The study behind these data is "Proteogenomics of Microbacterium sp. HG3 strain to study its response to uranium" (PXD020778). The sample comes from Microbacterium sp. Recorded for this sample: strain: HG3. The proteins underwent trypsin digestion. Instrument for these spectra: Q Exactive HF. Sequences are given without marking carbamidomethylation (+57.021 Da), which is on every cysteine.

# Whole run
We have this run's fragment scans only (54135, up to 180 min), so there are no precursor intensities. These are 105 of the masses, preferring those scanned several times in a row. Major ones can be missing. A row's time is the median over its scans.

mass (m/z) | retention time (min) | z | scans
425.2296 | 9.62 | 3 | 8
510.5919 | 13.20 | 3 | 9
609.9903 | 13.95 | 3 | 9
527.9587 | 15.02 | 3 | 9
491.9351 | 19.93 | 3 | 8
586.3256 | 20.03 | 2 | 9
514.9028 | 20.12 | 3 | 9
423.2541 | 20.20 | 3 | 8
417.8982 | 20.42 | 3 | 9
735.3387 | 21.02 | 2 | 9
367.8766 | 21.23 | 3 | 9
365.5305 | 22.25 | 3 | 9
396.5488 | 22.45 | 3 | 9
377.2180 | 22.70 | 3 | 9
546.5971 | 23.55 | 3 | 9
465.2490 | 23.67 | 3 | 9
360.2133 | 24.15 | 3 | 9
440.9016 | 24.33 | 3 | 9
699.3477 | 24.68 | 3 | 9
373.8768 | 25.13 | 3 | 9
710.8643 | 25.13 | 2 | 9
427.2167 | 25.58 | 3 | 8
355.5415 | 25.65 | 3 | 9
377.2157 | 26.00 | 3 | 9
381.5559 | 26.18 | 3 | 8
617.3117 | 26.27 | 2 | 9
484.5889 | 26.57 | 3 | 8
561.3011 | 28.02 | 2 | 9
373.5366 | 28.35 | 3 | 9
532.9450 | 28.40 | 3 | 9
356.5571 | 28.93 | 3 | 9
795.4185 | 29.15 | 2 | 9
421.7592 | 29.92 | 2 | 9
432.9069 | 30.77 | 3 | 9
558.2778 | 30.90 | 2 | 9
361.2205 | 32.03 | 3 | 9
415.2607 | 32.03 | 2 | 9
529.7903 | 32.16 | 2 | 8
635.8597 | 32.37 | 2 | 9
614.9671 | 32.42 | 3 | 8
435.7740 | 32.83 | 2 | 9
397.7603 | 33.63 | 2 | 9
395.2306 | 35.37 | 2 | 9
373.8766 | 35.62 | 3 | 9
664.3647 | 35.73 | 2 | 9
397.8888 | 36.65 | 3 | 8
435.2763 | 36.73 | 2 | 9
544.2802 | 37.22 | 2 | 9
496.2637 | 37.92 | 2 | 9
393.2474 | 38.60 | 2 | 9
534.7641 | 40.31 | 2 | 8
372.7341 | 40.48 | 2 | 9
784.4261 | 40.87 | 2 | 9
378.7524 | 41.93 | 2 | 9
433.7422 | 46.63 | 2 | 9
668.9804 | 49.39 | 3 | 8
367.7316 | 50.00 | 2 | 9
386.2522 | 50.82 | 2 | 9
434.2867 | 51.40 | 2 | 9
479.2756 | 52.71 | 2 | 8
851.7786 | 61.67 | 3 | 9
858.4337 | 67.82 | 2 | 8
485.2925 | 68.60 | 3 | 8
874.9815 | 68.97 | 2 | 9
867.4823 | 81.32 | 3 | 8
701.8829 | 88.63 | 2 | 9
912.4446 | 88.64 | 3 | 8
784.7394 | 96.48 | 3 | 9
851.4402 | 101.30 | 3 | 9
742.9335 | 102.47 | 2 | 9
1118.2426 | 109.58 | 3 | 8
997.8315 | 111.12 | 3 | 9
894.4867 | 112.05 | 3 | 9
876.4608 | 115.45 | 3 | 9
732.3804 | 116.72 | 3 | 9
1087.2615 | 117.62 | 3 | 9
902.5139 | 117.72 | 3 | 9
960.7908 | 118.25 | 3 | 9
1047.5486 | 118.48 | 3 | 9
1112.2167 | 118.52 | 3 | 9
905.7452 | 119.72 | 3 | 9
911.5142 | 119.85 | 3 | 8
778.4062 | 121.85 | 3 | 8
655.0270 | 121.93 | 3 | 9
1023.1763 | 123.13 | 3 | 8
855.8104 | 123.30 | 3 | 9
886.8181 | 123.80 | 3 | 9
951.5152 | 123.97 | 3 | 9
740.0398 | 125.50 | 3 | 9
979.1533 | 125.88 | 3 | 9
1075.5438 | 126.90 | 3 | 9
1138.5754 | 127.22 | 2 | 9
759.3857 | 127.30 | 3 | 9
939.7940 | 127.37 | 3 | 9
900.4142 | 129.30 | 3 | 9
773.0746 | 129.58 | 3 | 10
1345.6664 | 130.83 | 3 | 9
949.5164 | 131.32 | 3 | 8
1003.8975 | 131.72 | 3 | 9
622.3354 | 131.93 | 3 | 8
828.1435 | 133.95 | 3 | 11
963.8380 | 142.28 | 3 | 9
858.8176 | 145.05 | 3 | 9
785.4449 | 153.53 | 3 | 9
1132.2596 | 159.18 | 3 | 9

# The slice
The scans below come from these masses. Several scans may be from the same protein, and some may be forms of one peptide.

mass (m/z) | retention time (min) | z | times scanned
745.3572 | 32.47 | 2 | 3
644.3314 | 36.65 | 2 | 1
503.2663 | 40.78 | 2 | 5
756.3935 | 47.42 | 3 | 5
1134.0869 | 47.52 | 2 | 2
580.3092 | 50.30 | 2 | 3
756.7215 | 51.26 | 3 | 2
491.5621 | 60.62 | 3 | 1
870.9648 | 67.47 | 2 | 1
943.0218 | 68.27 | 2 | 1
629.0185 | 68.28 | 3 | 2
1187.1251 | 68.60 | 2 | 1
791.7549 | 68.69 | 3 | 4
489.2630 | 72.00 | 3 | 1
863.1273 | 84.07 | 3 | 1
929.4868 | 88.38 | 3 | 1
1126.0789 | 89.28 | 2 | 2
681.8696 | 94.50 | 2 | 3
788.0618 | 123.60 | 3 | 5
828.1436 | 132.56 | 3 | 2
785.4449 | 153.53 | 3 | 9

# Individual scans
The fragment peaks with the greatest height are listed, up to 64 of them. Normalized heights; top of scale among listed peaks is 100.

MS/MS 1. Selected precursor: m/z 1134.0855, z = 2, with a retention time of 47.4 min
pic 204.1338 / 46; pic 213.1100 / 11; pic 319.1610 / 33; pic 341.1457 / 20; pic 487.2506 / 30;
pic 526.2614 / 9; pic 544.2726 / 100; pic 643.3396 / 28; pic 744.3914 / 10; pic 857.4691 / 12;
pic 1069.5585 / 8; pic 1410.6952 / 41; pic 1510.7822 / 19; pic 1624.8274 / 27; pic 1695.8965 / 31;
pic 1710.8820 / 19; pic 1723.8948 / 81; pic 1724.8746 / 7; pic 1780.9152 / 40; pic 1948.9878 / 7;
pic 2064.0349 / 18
Sequences that fit:
1. ANGSQVTVGVRPEDITVGPADGK: 90%
Fragment ions: 204.1338 = y2 +GK, 319.1610 = y3 +D, 487.2506 = y5 +PA, 544.2726 = y6 +G, 643.3396 = y7 +V, 744.3914 = y8 +T, 857.4691 = y9 +I, 1510.7822 = y15, 1410.6952 = b14, 1624.8274 = b16 +IT, 1723.8948 = b17 +V, 1780.9152 = b18 +G, 2064.0349 = b21 +PAD, 526.2614 = y6-H2O, 1695.8965 = a17, 341.1457 = int. GPAD

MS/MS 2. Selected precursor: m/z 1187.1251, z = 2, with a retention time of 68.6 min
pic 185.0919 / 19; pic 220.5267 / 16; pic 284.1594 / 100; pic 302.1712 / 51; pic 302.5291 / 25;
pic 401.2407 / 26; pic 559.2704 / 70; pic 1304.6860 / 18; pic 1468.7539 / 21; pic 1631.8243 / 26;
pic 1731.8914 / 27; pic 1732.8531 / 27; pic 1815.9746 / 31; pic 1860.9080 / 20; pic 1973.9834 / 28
Sequences that fit:
1. TTVVLQTYYEHRPIIPVGSAE: 90%
Fragment ions: 559.2704 = y6, 1304.6860 = y12, 1731.8914 = y15 +TYY, 302.1712 = b3 +TTV, 401.2407 = b4 +V, 185.0919 = b2-H2O, 284.1594 = b3-H2O

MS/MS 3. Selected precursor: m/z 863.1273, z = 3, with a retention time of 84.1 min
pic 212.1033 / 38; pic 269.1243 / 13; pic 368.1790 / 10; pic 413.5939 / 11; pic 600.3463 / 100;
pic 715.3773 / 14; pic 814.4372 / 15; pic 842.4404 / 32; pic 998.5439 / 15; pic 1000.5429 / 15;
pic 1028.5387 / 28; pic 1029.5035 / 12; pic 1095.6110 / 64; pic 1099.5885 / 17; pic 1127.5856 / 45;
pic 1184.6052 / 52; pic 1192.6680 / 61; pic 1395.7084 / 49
Sequences that fit:
1. GEDRLTVAWVGPNPPLAVDPTGAVR: 90%
Fragment ions: 600.3463 = y6, 715.3773 = y7 +D, 814.4372 = y8 +V, 998.5439 = y10 +LA, 1095.6110 = y11 +P, 1192.6680 = y12 +P, 842.4404 = b8, 1127.5856 = b10 +WV, 1184.6052 = b11 +G, 1395.7084 = b13 +PN, 1000.5429 = y20-NH3++, 1099.5885 = a10, 212.1033 = int. PN, 269.1243 = int. GPN

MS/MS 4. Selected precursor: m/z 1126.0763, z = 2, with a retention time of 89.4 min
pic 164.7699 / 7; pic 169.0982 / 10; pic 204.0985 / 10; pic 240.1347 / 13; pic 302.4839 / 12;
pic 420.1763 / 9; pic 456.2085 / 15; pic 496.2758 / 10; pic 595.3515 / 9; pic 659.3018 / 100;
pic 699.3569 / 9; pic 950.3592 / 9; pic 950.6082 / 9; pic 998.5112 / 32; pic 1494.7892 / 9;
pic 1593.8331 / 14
Sequences that fit:
1. LWKDCPVVPIDVAVPAATDQG: 60%
Fragment ions: 204.0985 = y2 +QG, 420.1763 = y4 +TD, 659.3018 = y7 +PAA, 998.5112 = b8, 169.0982 = int. PA, 240.1347 = int. PAA, 456.2085 = int. PAATD, 496.2758 = int. PIDVA

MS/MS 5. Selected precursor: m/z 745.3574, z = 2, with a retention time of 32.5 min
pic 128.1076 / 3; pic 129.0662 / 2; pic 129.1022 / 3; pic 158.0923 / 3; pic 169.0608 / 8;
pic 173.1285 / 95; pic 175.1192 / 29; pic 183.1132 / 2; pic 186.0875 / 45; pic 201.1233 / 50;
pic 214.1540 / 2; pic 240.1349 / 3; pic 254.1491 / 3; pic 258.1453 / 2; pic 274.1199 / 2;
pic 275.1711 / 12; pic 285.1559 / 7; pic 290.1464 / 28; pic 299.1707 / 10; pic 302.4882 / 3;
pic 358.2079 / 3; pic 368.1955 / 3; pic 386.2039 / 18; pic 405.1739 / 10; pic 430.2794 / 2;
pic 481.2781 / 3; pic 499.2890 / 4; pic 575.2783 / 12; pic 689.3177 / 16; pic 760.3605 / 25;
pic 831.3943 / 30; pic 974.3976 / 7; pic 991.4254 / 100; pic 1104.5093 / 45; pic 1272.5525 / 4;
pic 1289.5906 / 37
Sequences that fit:
1. TVGQICAANGIDDR: 99%
Fragment ions: 175.1192 = y1 +R, 290.1464 = y2 +D, 405.1739 = y3 +D, 575.2783 = y5 +GI, 689.3177 = y6 +N, 760.3605 = y7 +A, 831.3943 = y8 +A, 991.4254 = y9 +C, 1104.5093 = y10 +I, 1289.5906 = y12 +GQ, 201.1233 = b2 +TV, 258.1453 = b3 +G, 386.2039 = b4 +Q, 499.2890 = b5 +I, 158.0923 = y1-NH3, 974.3976 = y9-NH3, 183.1132 = b2-H2O, 240.1349 = b3-H2O, 368.1955 = b4-H2O, 481.2781 = b5-H2O, 173.1285 = a2, 358.2079 = a4, 186.0875 = int. GQ, 274.1199 = int. IC, 285.1559 = int. VGQ, 299.1707 = int. GQI

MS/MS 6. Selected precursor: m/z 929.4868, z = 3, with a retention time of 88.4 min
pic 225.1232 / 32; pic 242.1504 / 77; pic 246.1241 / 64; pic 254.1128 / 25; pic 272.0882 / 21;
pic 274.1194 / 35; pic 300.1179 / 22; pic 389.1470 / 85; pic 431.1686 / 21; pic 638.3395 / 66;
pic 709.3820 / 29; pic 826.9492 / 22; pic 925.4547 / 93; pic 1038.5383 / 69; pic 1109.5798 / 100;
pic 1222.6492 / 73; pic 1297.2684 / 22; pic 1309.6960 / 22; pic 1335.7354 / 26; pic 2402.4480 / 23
Sequences that fit:
1. LQTSSALSTGDYQVLLALSEAPGHTAR: 90%
Fragment ions: 638.3395 = y6, 709.3820 = y7 +A, 925.4547 = y9 +SE, 1038.5383 = y10 +L, 1109.5798 = y11 +A, 1222.6492 = y12 +L, 1335.7354 = y13 +L, 242.1504 = b2 +LQ, 225.1232 = b2-NH3

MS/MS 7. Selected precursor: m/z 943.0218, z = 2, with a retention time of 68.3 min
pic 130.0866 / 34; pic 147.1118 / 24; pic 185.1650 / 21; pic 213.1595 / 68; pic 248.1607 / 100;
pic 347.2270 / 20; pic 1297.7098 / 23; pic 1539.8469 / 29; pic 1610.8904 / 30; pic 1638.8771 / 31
Sequences that fit:
1. VLLENLLRTEDGANVTK: 90%
Fragment ions: 147.1118 = y1 +K, 248.1607 = y2 +T, 347.2270 = y3 +V, 213.1595 = b2 +VL, 130.0866 = y1-NH3, 185.1650 = a2

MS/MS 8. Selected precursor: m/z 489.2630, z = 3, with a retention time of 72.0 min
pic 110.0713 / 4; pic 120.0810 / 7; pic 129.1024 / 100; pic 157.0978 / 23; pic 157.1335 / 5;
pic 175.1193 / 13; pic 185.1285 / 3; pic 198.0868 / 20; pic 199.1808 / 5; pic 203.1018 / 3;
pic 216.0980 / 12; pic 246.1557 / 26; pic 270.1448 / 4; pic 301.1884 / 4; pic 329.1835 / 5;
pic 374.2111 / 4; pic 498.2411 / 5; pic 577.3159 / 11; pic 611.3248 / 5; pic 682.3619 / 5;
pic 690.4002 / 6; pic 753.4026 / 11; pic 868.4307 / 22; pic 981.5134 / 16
Sequences that fit:
1. GVGSALLDAALHDAR: 99%
Fragment ions: 175.1193 = y1 +R, 246.1557 = y2 +A, 498.2411 = y4 +HD, 611.3248 = y5 +L, 682.3619 = y6 +A, 753.4026 = y7 +A, 868.4307 = y8 +D, 981.5134 = y9 +L, 157.0978 = b2 +GV, 129.1024 = a2, 157.1335 = int. AL-CO, 185.1285 = int. AL, 198.0868 = int. GSA-H2O, 216.0980 = int. GSA, 329.1835 = int. GSAL, 110.0713 = imm(H)

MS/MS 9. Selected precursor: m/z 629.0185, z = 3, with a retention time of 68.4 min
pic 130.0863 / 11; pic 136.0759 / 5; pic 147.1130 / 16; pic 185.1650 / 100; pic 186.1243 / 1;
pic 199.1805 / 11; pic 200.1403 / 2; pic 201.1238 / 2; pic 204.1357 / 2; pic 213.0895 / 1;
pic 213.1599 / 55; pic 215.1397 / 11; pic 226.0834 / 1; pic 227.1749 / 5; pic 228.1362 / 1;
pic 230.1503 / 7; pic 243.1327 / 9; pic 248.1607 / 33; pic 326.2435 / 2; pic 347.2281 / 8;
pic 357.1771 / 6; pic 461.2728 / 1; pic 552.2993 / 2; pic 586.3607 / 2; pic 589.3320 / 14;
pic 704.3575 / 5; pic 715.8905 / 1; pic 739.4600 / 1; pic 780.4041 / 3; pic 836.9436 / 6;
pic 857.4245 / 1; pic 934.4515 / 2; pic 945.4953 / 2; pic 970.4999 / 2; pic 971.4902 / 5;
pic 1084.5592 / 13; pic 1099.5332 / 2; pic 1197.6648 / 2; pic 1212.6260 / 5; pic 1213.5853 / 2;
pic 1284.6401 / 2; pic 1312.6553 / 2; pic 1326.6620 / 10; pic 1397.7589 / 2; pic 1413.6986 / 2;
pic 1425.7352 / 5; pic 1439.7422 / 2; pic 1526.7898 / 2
Same neutral mass as scan 7, at another charge and at about the same time. Recurring here: that scan's b2, y1, y2 and y3.
Sequences that fit:
1. VLLENLLRTEDGANVTK: 99%
Fragment ions: 147.1130 = y1 +K, 248.1607 = y2 +T, 347.2281 = y3 +V, 461.2728 = y4 +N, 589.3320 = y6 +GA, 704.3575 = y7 +D, 934.4515 = y9 +TE, 715.8905 = y13++, 780.4041 = y14++ +E, 836.9436 = y15++ +L, 213.1599 = b2 +VL, 326.2435 = b3 +L, 130.0863 = y1-NH3, 230.1503 = y2-H2O, 552.2993 = b5-NH3, 185.1650 = a2, 199.1805 = int. LL-CO, 200.1403 = int. NL-CO, 201.1238 = int. VT, 215.1397 = int. LE-CO, 227.1749 = int. LL, 228.1362 = int. NL, 243.1327 = int. LE, 357.1771 = int. LEN

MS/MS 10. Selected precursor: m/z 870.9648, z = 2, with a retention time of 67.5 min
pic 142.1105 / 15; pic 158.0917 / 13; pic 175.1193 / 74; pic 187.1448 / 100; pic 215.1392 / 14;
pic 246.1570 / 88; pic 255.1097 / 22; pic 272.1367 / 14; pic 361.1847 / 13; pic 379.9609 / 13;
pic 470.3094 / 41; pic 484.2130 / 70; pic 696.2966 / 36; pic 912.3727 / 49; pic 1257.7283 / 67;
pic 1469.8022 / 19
Sequences that fit:
1. DRPDGLTLGETIQGLR: 60%
Fragment ions: 175.1193 = y1 +R, 1257.7283 = y12, 1469.8022 = y14 +PD, 272.1367 = b2 +DR, 484.2130 = b4 +PD, 158.0917 = y1-NH3, 255.1097 = b2-NH3, 187.1448 = int. LT-CO, 215.1392 = int. LT

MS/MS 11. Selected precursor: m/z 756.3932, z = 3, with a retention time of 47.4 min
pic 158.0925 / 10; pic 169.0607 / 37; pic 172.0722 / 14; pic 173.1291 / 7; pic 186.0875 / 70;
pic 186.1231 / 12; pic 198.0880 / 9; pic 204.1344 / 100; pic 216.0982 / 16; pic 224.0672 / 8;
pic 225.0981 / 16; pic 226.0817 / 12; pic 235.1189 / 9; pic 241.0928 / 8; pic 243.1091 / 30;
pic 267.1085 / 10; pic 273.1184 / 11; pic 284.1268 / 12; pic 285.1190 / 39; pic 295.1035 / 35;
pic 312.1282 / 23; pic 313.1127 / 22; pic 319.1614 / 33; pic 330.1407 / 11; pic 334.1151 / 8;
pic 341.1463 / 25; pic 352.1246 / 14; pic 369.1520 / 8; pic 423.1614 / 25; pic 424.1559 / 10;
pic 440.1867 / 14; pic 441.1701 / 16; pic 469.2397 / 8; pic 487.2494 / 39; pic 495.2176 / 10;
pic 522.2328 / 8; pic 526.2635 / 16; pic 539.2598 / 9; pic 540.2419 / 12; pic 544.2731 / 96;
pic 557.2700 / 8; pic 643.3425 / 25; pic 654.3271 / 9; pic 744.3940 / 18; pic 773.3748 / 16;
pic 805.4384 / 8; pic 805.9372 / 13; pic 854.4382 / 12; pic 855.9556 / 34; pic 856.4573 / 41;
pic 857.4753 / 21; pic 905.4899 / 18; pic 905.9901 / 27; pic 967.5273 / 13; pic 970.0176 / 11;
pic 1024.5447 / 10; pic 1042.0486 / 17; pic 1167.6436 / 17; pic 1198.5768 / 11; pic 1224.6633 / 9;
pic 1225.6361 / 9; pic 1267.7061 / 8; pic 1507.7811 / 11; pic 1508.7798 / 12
Same neutral mass as scan 1, in a different charge state and at about the same time. Shared peaks include that scan's y2, y3, y5, y6, y7, y8 and y9.
Sequences that fit:
1. ANGSQVTVGVRPEDITVGPADGK: 99%
Fragment ions: 204.1344 = y2 +GK, 319.1614 = y3 +D, 487.2494 = y5 +PA, 544.2731 = y6 +G, 643.3425 = y7 +V, 744.3940 = y8 +T, 857.4753 = y9 +I, 805.4384 = y16++, 855.9556 = y17++ +T, 905.4899 = y18++ +V, 186.0875 = b2 +AN, 243.1091 = b3 +G, 330.1407 = b4 +S, 557.2700 = b6 +QV, 186.1231 = y2-H2O, 469.2397 = y5-H2O, 526.2635 = y6-H2O, 169.0607 = b2-NH3, 225.0981 = b3-H2O, 226.0817 = b3-NH3, 312.1282 = b4-H2O, 313.1127 = b4-NH3, 440.1867 = b5-H2O, 441.1701 = b5-NH3, 539.2598 = b6-H2O, 540.2419 = b6-NH3, 158.0925 = a2, 172.0722 = int. NG, 198.0880 = int. SQ-H2O, 216.0982 = int. SQ, 273.1184 = int. GSQ, 284.1268 = int. PAD, 341.1463 = int. GPAD, 805.9372 = y16++ iso1, 856.4573 = y17++ iso1, 905.9901 = y18++ iso1

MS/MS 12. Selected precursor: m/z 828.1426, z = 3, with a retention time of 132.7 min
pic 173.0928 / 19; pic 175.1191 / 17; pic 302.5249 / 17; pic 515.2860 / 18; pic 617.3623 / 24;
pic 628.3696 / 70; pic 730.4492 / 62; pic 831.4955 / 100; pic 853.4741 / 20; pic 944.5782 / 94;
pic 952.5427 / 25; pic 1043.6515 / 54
Sequences that fit:
1. KLSGEIPAGVTATDVVLTITDLLR: 90%
Fragment ions: 175.1191 = y1 +R, 617.3623 = y5, 730.4492 = y6 +I, 831.4955 = y7 +T, 944.5782 = y8 +L, 1043.6515 = y9 +V, 515.2860 = b5, 628.3696 = b6 +I, 853.4741 = b9 +PAG, 952.5427 = b10 +V, 173.0928 = int. TA

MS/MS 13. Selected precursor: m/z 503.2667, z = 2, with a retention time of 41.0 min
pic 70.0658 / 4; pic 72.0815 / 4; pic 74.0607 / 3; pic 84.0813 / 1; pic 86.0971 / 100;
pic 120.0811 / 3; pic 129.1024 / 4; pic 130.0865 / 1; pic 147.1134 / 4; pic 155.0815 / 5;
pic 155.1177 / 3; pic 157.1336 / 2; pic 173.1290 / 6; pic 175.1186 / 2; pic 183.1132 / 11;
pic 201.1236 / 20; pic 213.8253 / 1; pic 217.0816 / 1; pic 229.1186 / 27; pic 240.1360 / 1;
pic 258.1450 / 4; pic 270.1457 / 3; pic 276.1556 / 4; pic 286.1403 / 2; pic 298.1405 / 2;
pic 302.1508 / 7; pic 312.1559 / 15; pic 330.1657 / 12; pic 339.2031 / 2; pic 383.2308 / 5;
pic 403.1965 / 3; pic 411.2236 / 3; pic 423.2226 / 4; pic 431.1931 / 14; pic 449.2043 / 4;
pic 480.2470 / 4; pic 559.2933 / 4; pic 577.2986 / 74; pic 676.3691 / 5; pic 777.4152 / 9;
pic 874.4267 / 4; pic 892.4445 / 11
Sequences that fit:
1. IDTVPGFEK: 99%
Fragment ions: 147.1134 = y1 +K, 276.1556 = y2 +E, 423.2226 = y3 +F, 480.2470 = y4 +G, 577.2986 = y5 +P, 676.3691 = y6 +V, 777.4152 = y7 +T, 892.4445 = y8 +D, 229.1186 = b2 +ID, 330.1657 = b3 +T, 129.1024 = y1-H2O, 130.0865 = y1-NH3, 258.1450 = y2-H2O, 559.2933 = y5-H2O, 874.4267 = y8-H2O, 312.1559 = b3-H2O, 411.2236 = b4-H2O, 201.1236 = a2, 155.0815 = int. PG, 217.0816 = int. DT, 302.1508 = int. PGF, 431.1931 = int. PGFE, 70.0658 = imm(P), 72.0815 = imm(V), 74.0607 = imm(T), 84.0813 = imm(K-NH3), 86.0971 = imm(L/I), 120.0811 = imm(F)

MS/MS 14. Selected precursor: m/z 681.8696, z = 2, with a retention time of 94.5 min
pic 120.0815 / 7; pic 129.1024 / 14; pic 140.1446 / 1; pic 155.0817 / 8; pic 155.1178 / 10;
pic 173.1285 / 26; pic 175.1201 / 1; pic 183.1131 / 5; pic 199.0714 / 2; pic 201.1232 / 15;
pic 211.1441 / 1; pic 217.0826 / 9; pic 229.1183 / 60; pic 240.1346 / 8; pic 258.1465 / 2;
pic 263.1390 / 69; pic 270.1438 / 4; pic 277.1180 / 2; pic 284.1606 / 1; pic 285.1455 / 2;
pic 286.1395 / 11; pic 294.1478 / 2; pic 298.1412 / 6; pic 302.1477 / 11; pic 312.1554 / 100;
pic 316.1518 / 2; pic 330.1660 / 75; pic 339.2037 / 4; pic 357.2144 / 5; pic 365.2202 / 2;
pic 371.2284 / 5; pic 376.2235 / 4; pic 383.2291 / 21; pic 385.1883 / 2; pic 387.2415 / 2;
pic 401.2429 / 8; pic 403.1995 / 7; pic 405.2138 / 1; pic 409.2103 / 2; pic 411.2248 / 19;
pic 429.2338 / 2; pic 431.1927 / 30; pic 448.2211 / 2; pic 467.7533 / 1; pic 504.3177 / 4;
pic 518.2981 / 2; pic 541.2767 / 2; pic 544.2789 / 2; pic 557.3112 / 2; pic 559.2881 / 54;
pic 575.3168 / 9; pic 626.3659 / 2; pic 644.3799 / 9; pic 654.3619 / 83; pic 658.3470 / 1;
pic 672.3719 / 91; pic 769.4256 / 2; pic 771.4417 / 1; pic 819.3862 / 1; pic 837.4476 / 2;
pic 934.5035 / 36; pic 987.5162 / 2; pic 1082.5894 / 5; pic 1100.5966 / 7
Relative to scan 13, the neutral mass is about 357.21 Da heavier. Recurring here: scan 13's b2 and b3. Moved by the same mass: scan 13's y1 to 504.3177 (y4 here), y4 to 837.4476 (y7 here), y5 to 934.5035 (y8 here).
Sequences that fit:
1. IDTVPGFEKLPF: 99%
Fragment ions: 263.1390 = y2 +PF, 376.2235 = y3 +L, 504.3177 = y4 +K, 837.4476 = y7 +GFE, 934.5035 = y8 +P, 467.7533 = y8++, 229.1183 = b2 +ID, 330.1660 = b3 +T, 429.2338 = b4 +V, 987.5162 = b9, 1100.5966 = b10 +L, 312.1554 = b3-H2O, 411.2248 = b4-H2O, 1082.5894 = b10-H2O, 201.1232 = a2, 155.0817 = int. PG, 199.0714 = int. DT-H2O, 211.1441 = int. LP, 217.0826 = int. DT, 240.1346 = int. EK-H2O, 258.1465 = int. EK, 277.1180 = int. FE, 298.1412 = int. DTV-H2O, 302.1477 = int. PGF, 316.1518 = int. DTV, 371.2284 = int. EKL, 405.2138 = int. FEK, 431.1927 = int. PGFE, 518.2981 = int. FEKL, 559.2881 = int. PGFEK, 672.3719 = int. PGFEKL, 120.0815 = imm(F)

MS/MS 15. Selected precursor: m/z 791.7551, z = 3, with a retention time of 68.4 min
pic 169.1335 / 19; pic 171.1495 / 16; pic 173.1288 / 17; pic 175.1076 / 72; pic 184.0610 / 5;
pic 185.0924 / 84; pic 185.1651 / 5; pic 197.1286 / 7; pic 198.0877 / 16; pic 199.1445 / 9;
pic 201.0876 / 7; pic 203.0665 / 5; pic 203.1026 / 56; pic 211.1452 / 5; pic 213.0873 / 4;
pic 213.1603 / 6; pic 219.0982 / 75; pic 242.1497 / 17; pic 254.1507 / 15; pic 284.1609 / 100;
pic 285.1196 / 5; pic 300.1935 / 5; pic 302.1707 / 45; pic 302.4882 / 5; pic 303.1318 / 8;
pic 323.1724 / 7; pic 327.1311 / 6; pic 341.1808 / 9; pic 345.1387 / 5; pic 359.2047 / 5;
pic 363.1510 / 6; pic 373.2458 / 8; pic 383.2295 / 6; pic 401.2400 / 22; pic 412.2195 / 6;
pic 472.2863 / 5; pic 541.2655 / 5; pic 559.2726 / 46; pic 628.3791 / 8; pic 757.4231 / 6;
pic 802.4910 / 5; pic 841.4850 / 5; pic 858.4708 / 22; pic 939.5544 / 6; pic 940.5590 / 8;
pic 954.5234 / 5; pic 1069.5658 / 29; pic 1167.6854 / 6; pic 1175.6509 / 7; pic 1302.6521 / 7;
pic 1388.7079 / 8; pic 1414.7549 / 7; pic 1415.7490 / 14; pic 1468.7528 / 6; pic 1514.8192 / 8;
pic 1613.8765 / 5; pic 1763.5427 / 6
Same neutral mass as scan 2, at another charge and at about the same time. The peaks in common include that scan's b3, b4 and y6.
Sequences that fit:
1. TTVVLQTYYEHRPIIPVGSAE: 90%
Fragment ions: 219.0982 = y2 +AE, 363.1510 = y4 +GS, 559.2726 = y6 +PV, 1175.6509 = y11, 203.1026 = b2 +TT, 302.1707 = b3 +V, 401.2400 = b4 +V, 1069.5658 = b9, 201.0876 = y2-H2O, 345.1387 = y4-H2O, 541.2655 = y6-H2O, 185.0924 = b2-H2O, 284.1609 = b3-H2O, 383.2295 = b4-H2O, 175.1076 = a2, 373.2458 = a4, 169.1335 = int. PV-CO, 171.1495 = int. VV-CO, 185.1651 = int. VL-CO, 197.1286 = int. PV, 199.1445 = int. VV, 211.1452 = int. PI, 213.1603 = int. VL, 242.1497 = int. LQ, 254.1507 = int. PVG, 300.1935 = int. TVV, 341.1808 = int. PVGS, 412.2195 = int. PVGSA
Apparently also in the isolation window: IDRDEVLLDVGYKTEGVIPSR (3+, m/z 792.09): 359.2047 = y3, 472.2863 = y4, 628.3791 = y6, 757.4231 = y7, 858.4708 = y8, 954.5234 = b8, 1388.7079 = b12

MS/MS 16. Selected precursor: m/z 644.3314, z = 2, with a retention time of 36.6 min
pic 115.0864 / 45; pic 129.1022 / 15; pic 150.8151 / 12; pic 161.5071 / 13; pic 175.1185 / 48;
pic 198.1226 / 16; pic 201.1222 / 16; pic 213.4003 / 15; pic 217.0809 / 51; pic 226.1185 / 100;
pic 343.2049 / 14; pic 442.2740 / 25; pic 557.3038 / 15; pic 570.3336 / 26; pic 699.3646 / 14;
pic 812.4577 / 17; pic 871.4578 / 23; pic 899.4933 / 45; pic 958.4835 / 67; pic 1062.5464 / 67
Sequences that fit:
1. TDLSGSAVDVAPR: 99%
Fragment ions: 175.1185 = y1 +R, 343.2049 = y3 +AP, 442.2740 = y4 +V, 557.3038 = y5 +D, 871.4578 = y9, 958.4835 = y10 +S, 217.0809 = b2 +TD

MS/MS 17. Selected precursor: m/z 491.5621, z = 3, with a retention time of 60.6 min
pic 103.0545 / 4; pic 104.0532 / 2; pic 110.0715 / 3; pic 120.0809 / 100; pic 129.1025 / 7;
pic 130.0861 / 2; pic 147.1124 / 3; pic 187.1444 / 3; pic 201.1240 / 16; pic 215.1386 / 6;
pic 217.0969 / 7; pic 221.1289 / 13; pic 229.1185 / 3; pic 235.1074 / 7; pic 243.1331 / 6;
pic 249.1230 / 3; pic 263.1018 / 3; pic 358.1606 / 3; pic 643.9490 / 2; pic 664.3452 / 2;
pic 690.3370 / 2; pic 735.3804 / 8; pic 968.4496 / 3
Sequences that fit:
1. FDLEFMDKDGQK: 90%
Fragment ions: 147.1124 = y1 +K, 690.3370 = y6, 968.4496 = y8 +FM, 263.1018 = b2 +FD, 129.1025 = y1-H2O, 130.0861 = y1-NH3, 235.1074 = a2, 201.1240 = int. DL-CO, 215.1386 = int. LE-CO, 229.1185 = int. DL, 243.1331 = int. LE, 358.1606 = int. DLE, 104.0532 = imm(M), 120.0809 = imm(F)

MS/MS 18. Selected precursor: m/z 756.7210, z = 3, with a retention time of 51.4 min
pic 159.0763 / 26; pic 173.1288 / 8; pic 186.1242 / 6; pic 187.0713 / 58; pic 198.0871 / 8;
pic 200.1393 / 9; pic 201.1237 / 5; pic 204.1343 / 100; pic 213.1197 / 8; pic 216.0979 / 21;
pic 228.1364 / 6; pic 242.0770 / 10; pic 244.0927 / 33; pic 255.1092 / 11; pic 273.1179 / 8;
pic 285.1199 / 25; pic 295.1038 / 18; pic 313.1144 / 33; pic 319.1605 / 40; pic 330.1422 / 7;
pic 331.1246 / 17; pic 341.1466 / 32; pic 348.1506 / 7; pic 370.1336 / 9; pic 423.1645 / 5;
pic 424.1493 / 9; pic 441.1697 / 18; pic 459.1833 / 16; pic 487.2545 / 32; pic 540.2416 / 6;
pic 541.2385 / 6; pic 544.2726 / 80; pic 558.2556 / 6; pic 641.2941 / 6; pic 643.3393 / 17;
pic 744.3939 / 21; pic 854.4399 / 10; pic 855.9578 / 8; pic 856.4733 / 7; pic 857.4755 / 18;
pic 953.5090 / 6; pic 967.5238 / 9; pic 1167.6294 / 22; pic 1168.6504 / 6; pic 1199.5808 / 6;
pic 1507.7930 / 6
Compared with scan 11, the neutral mass is about 0.98 Da heavier. Recurring here: scan 11's y2, y3, y5, y6, y7, y8, y9 and y17++. Shifted by that mass: that scan's b2 to 187.0713, b3 to 244.0927, b4 to 331.1246, b6 to 558.2556.
Sequences that fit:
1. AN[+0.9840]GSQVTVGVRPEDITVGPADGK: 95%
Fragment ions: 204.1343 = y2 +GK, 319.1605 = y3 +D, 487.2545 = y5 +PA, 544.2726 = y6 +G, 643.3393 = y7 +V, 744.3939 = y8 +T, 857.4755 = y9 +I, 855.9578 = y17++, 187.0713 = b2 +AN[+0.9840], 244.0927 = b3 +G, 331.1246 = b4 +S, 459.1833 = b5 +Q, 558.2556 = b6 +V, 1167.6294 = b12, 186.1242 = y2-H2O, 313.1144 = b4-H2O, 441.1697 = b5-H2O, 540.2416 = b6-H2O, 641.2941 = b7-H2O, 854.4399 = b17-NH3++, 159.0763 = a2, 216.0979 = a3, 173.1288 = int. VT-CO, 200.1393 = int. QV-CO, 201.1237 = int. VT, 228.1364 = int. QV, 255.1092 = int. GSQ-H2O, 273.1179 = int. GSQ, 341.1466 = int. GPAD

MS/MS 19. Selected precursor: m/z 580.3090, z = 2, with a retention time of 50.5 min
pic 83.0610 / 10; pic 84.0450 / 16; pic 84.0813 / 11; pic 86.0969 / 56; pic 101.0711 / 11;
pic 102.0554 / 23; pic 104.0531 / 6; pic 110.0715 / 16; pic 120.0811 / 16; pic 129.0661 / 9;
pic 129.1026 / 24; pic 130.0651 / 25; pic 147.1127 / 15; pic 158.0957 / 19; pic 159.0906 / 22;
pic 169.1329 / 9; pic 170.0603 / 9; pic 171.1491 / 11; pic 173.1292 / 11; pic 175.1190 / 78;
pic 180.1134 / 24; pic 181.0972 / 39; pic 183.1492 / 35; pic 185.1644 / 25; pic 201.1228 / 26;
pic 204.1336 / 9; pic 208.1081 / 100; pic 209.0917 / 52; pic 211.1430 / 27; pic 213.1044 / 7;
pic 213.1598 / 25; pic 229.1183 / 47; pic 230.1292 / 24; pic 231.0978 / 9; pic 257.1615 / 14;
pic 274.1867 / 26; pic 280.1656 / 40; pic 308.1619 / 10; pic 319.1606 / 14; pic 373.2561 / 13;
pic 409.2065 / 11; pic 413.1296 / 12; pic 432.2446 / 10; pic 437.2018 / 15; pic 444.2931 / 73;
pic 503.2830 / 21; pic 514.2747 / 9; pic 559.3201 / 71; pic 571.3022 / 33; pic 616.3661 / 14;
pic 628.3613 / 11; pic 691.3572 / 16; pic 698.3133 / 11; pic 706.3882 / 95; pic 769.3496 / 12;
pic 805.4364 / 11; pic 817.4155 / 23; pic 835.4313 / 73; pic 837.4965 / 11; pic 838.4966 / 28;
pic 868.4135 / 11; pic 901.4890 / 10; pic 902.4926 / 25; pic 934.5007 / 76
Sequences that fit:
1. QPVEFDAVVR: 99%
Fragment ions: 175.1190 = y1 +R, 274.1867 = y2 +V, 373.2561 = y3 +V, 444.2931 = y4 +A, 559.3201 = y5 +D, 280.1656 = y5++, 706.3882 = y6 +F, 835.4313 = y7 +E, 934.5007 = y8 +V, 257.1615 = y2-NH3, 817.4155 = y7-H2O, 208.1081 = b2-H2O, 209.0917 = b2-NH3, 308.1619 = b3-NH3, 437.2018 = b4-NH3, 698.3133 = b6-H2O, 769.3496 = b7-H2O, 868.4135 = b8-H2O, 101.0711 = a1, 571.3022 = prec-H2O++, 201.1228 = int. VE-CO, 229.1183 = int. VE, 84.0450 = imm(E-H2O), 102.0554 = imm(E), 120.0811 = imm(F)

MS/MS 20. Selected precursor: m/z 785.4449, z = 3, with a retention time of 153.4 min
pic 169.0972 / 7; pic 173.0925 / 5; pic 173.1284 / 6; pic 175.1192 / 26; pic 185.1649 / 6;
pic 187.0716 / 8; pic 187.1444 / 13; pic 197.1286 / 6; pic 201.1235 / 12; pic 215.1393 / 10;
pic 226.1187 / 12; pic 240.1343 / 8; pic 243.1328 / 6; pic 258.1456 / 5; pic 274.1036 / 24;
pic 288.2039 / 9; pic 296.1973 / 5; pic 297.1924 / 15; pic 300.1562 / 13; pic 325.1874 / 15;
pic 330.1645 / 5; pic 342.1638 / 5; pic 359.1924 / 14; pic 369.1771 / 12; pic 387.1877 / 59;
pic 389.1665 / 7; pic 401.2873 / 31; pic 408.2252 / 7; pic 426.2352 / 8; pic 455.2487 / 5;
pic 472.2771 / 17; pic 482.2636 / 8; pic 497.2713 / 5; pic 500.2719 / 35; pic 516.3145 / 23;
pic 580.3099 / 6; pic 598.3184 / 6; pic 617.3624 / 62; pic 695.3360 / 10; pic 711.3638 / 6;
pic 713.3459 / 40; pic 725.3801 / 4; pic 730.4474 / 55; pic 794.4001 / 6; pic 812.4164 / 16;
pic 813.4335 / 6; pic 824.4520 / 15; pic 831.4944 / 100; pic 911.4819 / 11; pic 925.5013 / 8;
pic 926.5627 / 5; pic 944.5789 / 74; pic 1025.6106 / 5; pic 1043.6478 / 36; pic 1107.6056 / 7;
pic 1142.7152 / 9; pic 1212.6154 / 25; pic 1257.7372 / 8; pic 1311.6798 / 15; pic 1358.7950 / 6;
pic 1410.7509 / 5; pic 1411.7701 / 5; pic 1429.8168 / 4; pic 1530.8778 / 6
Against scan 12, the neutral mass is about 128.09 Da lighter. The peaks in common include scan 12's y1, y5, y6, y7, y8 and y9. Shifted by that mass: that scan's b5 to 387.1877 (b4 here), b6 to 500.2719 (b5 here), b9 to 725.3801 (b8 here), b10 to 824.4520 (b9 here).
Sequences that fit:
1. LSGEIPAGVTATDVVLTITDLLR: 99%
Fragment ions: 175.1192 = y1 +R, 288.2039 = y2 +L, 401.2873 = y3 +L, 516.3145 = y4 +D, 617.3624 = y5 +T, 730.4474 = y6 +I, 831.4944 = y7 +T, 944.5789 = y8 +L, 1043.6478 = y9 +V, 1142.7152 = y10 +V, 1257.7372 = y11 +D, 1358.7950 = y12 +T, 1429.8168 = y13 +A, 1530.8778 = y14 +T, 201.1235 = b2 +LS, 258.1456 = b3 +G, 387.1877 = b4 +E, 500.2719 = b5 +I, 725.3801 = b8 +PAG, 824.4520 = b9 +V, 925.5013 = b10 +T, 1212.6154 = b13 +ATD, 1311.6798 = b14 +V, 1410.7509 = b15 +V, 926.5627 = y8-H2O, 240.1343 = b3-H2O, 369.1771 = b4-H2O, 482.2636 = b5-H2O, 173.1284 = a2, 359.1924 = a4, 472.2771 = a5, 169.0972 = int. PA, 173.0925 = int. TA, 187.0716 = int. GE, 187.1444 = int. LT-CO, 197.1286 = int. LT-H2O, 215.1393 = int. LT, 226.1187 = int. PAG, 243.1328 = int. EI, 274.1036 = int. SGE, 300.1562 = int. GEI, 325.1874 = int. PAGV, 330.1645 = int. ITD, 389.1665 = int. TATD, 426.2352 = int. PAGVT, 497.2713 = int. PAGVTA

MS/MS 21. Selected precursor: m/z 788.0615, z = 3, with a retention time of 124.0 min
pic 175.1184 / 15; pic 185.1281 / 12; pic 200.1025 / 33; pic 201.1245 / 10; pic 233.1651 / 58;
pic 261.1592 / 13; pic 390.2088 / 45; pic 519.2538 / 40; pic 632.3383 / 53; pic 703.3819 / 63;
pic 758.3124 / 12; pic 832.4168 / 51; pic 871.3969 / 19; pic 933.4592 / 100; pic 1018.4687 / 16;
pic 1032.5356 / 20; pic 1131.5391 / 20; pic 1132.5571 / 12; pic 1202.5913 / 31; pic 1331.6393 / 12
Sequences that fit:
1. FIDSW[+3.9949]HDLLAQVTEALESQR: 80%
Fragment ions: 175.1184 = y1 +R, 390.2088 = y3 +SQ, 519.2538 = y4 +E, 632.3383 = y5 +L, 703.3819 = y6 +A, 832.4168 = y7 +E, 933.4592 = y8 +T, 1032.5356 = y9 +V, 261.1592 = b2 +FI, 1018.4687 = b8, 1131.5391 = b9 +L, 1202.5913 = b10 +A, 233.1651 = a2, 185.1281 = int. LA, 200.1025 = int. AQ, 201.1245 = int. VT

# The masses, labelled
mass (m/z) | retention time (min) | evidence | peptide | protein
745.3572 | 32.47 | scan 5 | TVGQICAANGIDDR | -
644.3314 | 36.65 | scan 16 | TDLSGSAVDVAPR | -
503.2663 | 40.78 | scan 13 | IDTVPGFEK | Aconitate hydratase A (A0AAD3X587)
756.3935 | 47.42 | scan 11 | ANGSQVTVGVRPEDITVGPADGK | -
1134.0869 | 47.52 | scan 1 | ANGSQVTVGVRPEDITVGPADGK | -
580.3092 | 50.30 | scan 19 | QPVEFDAVVR | Aconitate hydratase A (A0AAD3X587)
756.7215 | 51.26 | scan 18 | AN[+0.9840]GSQVTVGVRPEDITVGPADGK | -
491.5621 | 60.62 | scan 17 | FDLEFMDKDGQK | -
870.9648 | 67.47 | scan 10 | DRPDGLTLGETIQGLR (uncertain) | -
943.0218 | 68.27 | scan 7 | VLLENLLRTEDGANVTK | Aconitate hydratase A (A0AAD3X587)
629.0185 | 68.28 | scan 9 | VLLENLLRTEDGANVTK | Aconitate hydratase A (A0AAD3X587)
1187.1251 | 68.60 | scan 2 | TTVVLQTYYEHRPIIPVGSAE | -
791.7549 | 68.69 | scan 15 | TTVVLQTYYEHRPIIPVGSAE | -
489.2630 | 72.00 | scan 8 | GVGSALLDAALHDAR | -
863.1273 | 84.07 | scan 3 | GEDRLTVAWVGPNPPLAVDPTGAVR | -
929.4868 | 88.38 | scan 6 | LQTSSALSTGDYQVLLALSEAPGHTAR | -
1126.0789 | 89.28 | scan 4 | LWKDCPVVPIDVAVPAATDQG (uncertain) | -
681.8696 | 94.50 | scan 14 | IDTVPGFEKLPF | Aconitate hydratase A (A0AAD3X587)
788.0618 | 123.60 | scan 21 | FIDSW[+3.9949]HDLLAQVTEALESQR (uncertain) | -
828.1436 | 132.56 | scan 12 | KLSGEIPAGVTATDVVLTITDLLR | Aconitate hydratase A (A0AAD3X587)
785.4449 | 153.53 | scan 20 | LSGEIPAGVTATDVVLTITDLLR | Aconitate hydratase A (A0AAD3X587)

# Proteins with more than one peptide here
- Scans 7, 9, 12, 13, 14, 19 and 20: 6 peptides of Aconitate hydratase A (F6W70_08850, A0AAD3X587, Microbacterium maritypicum). These scans cover residues 25-36, 40-56, 249-272 and 911-920 of its 944 residues.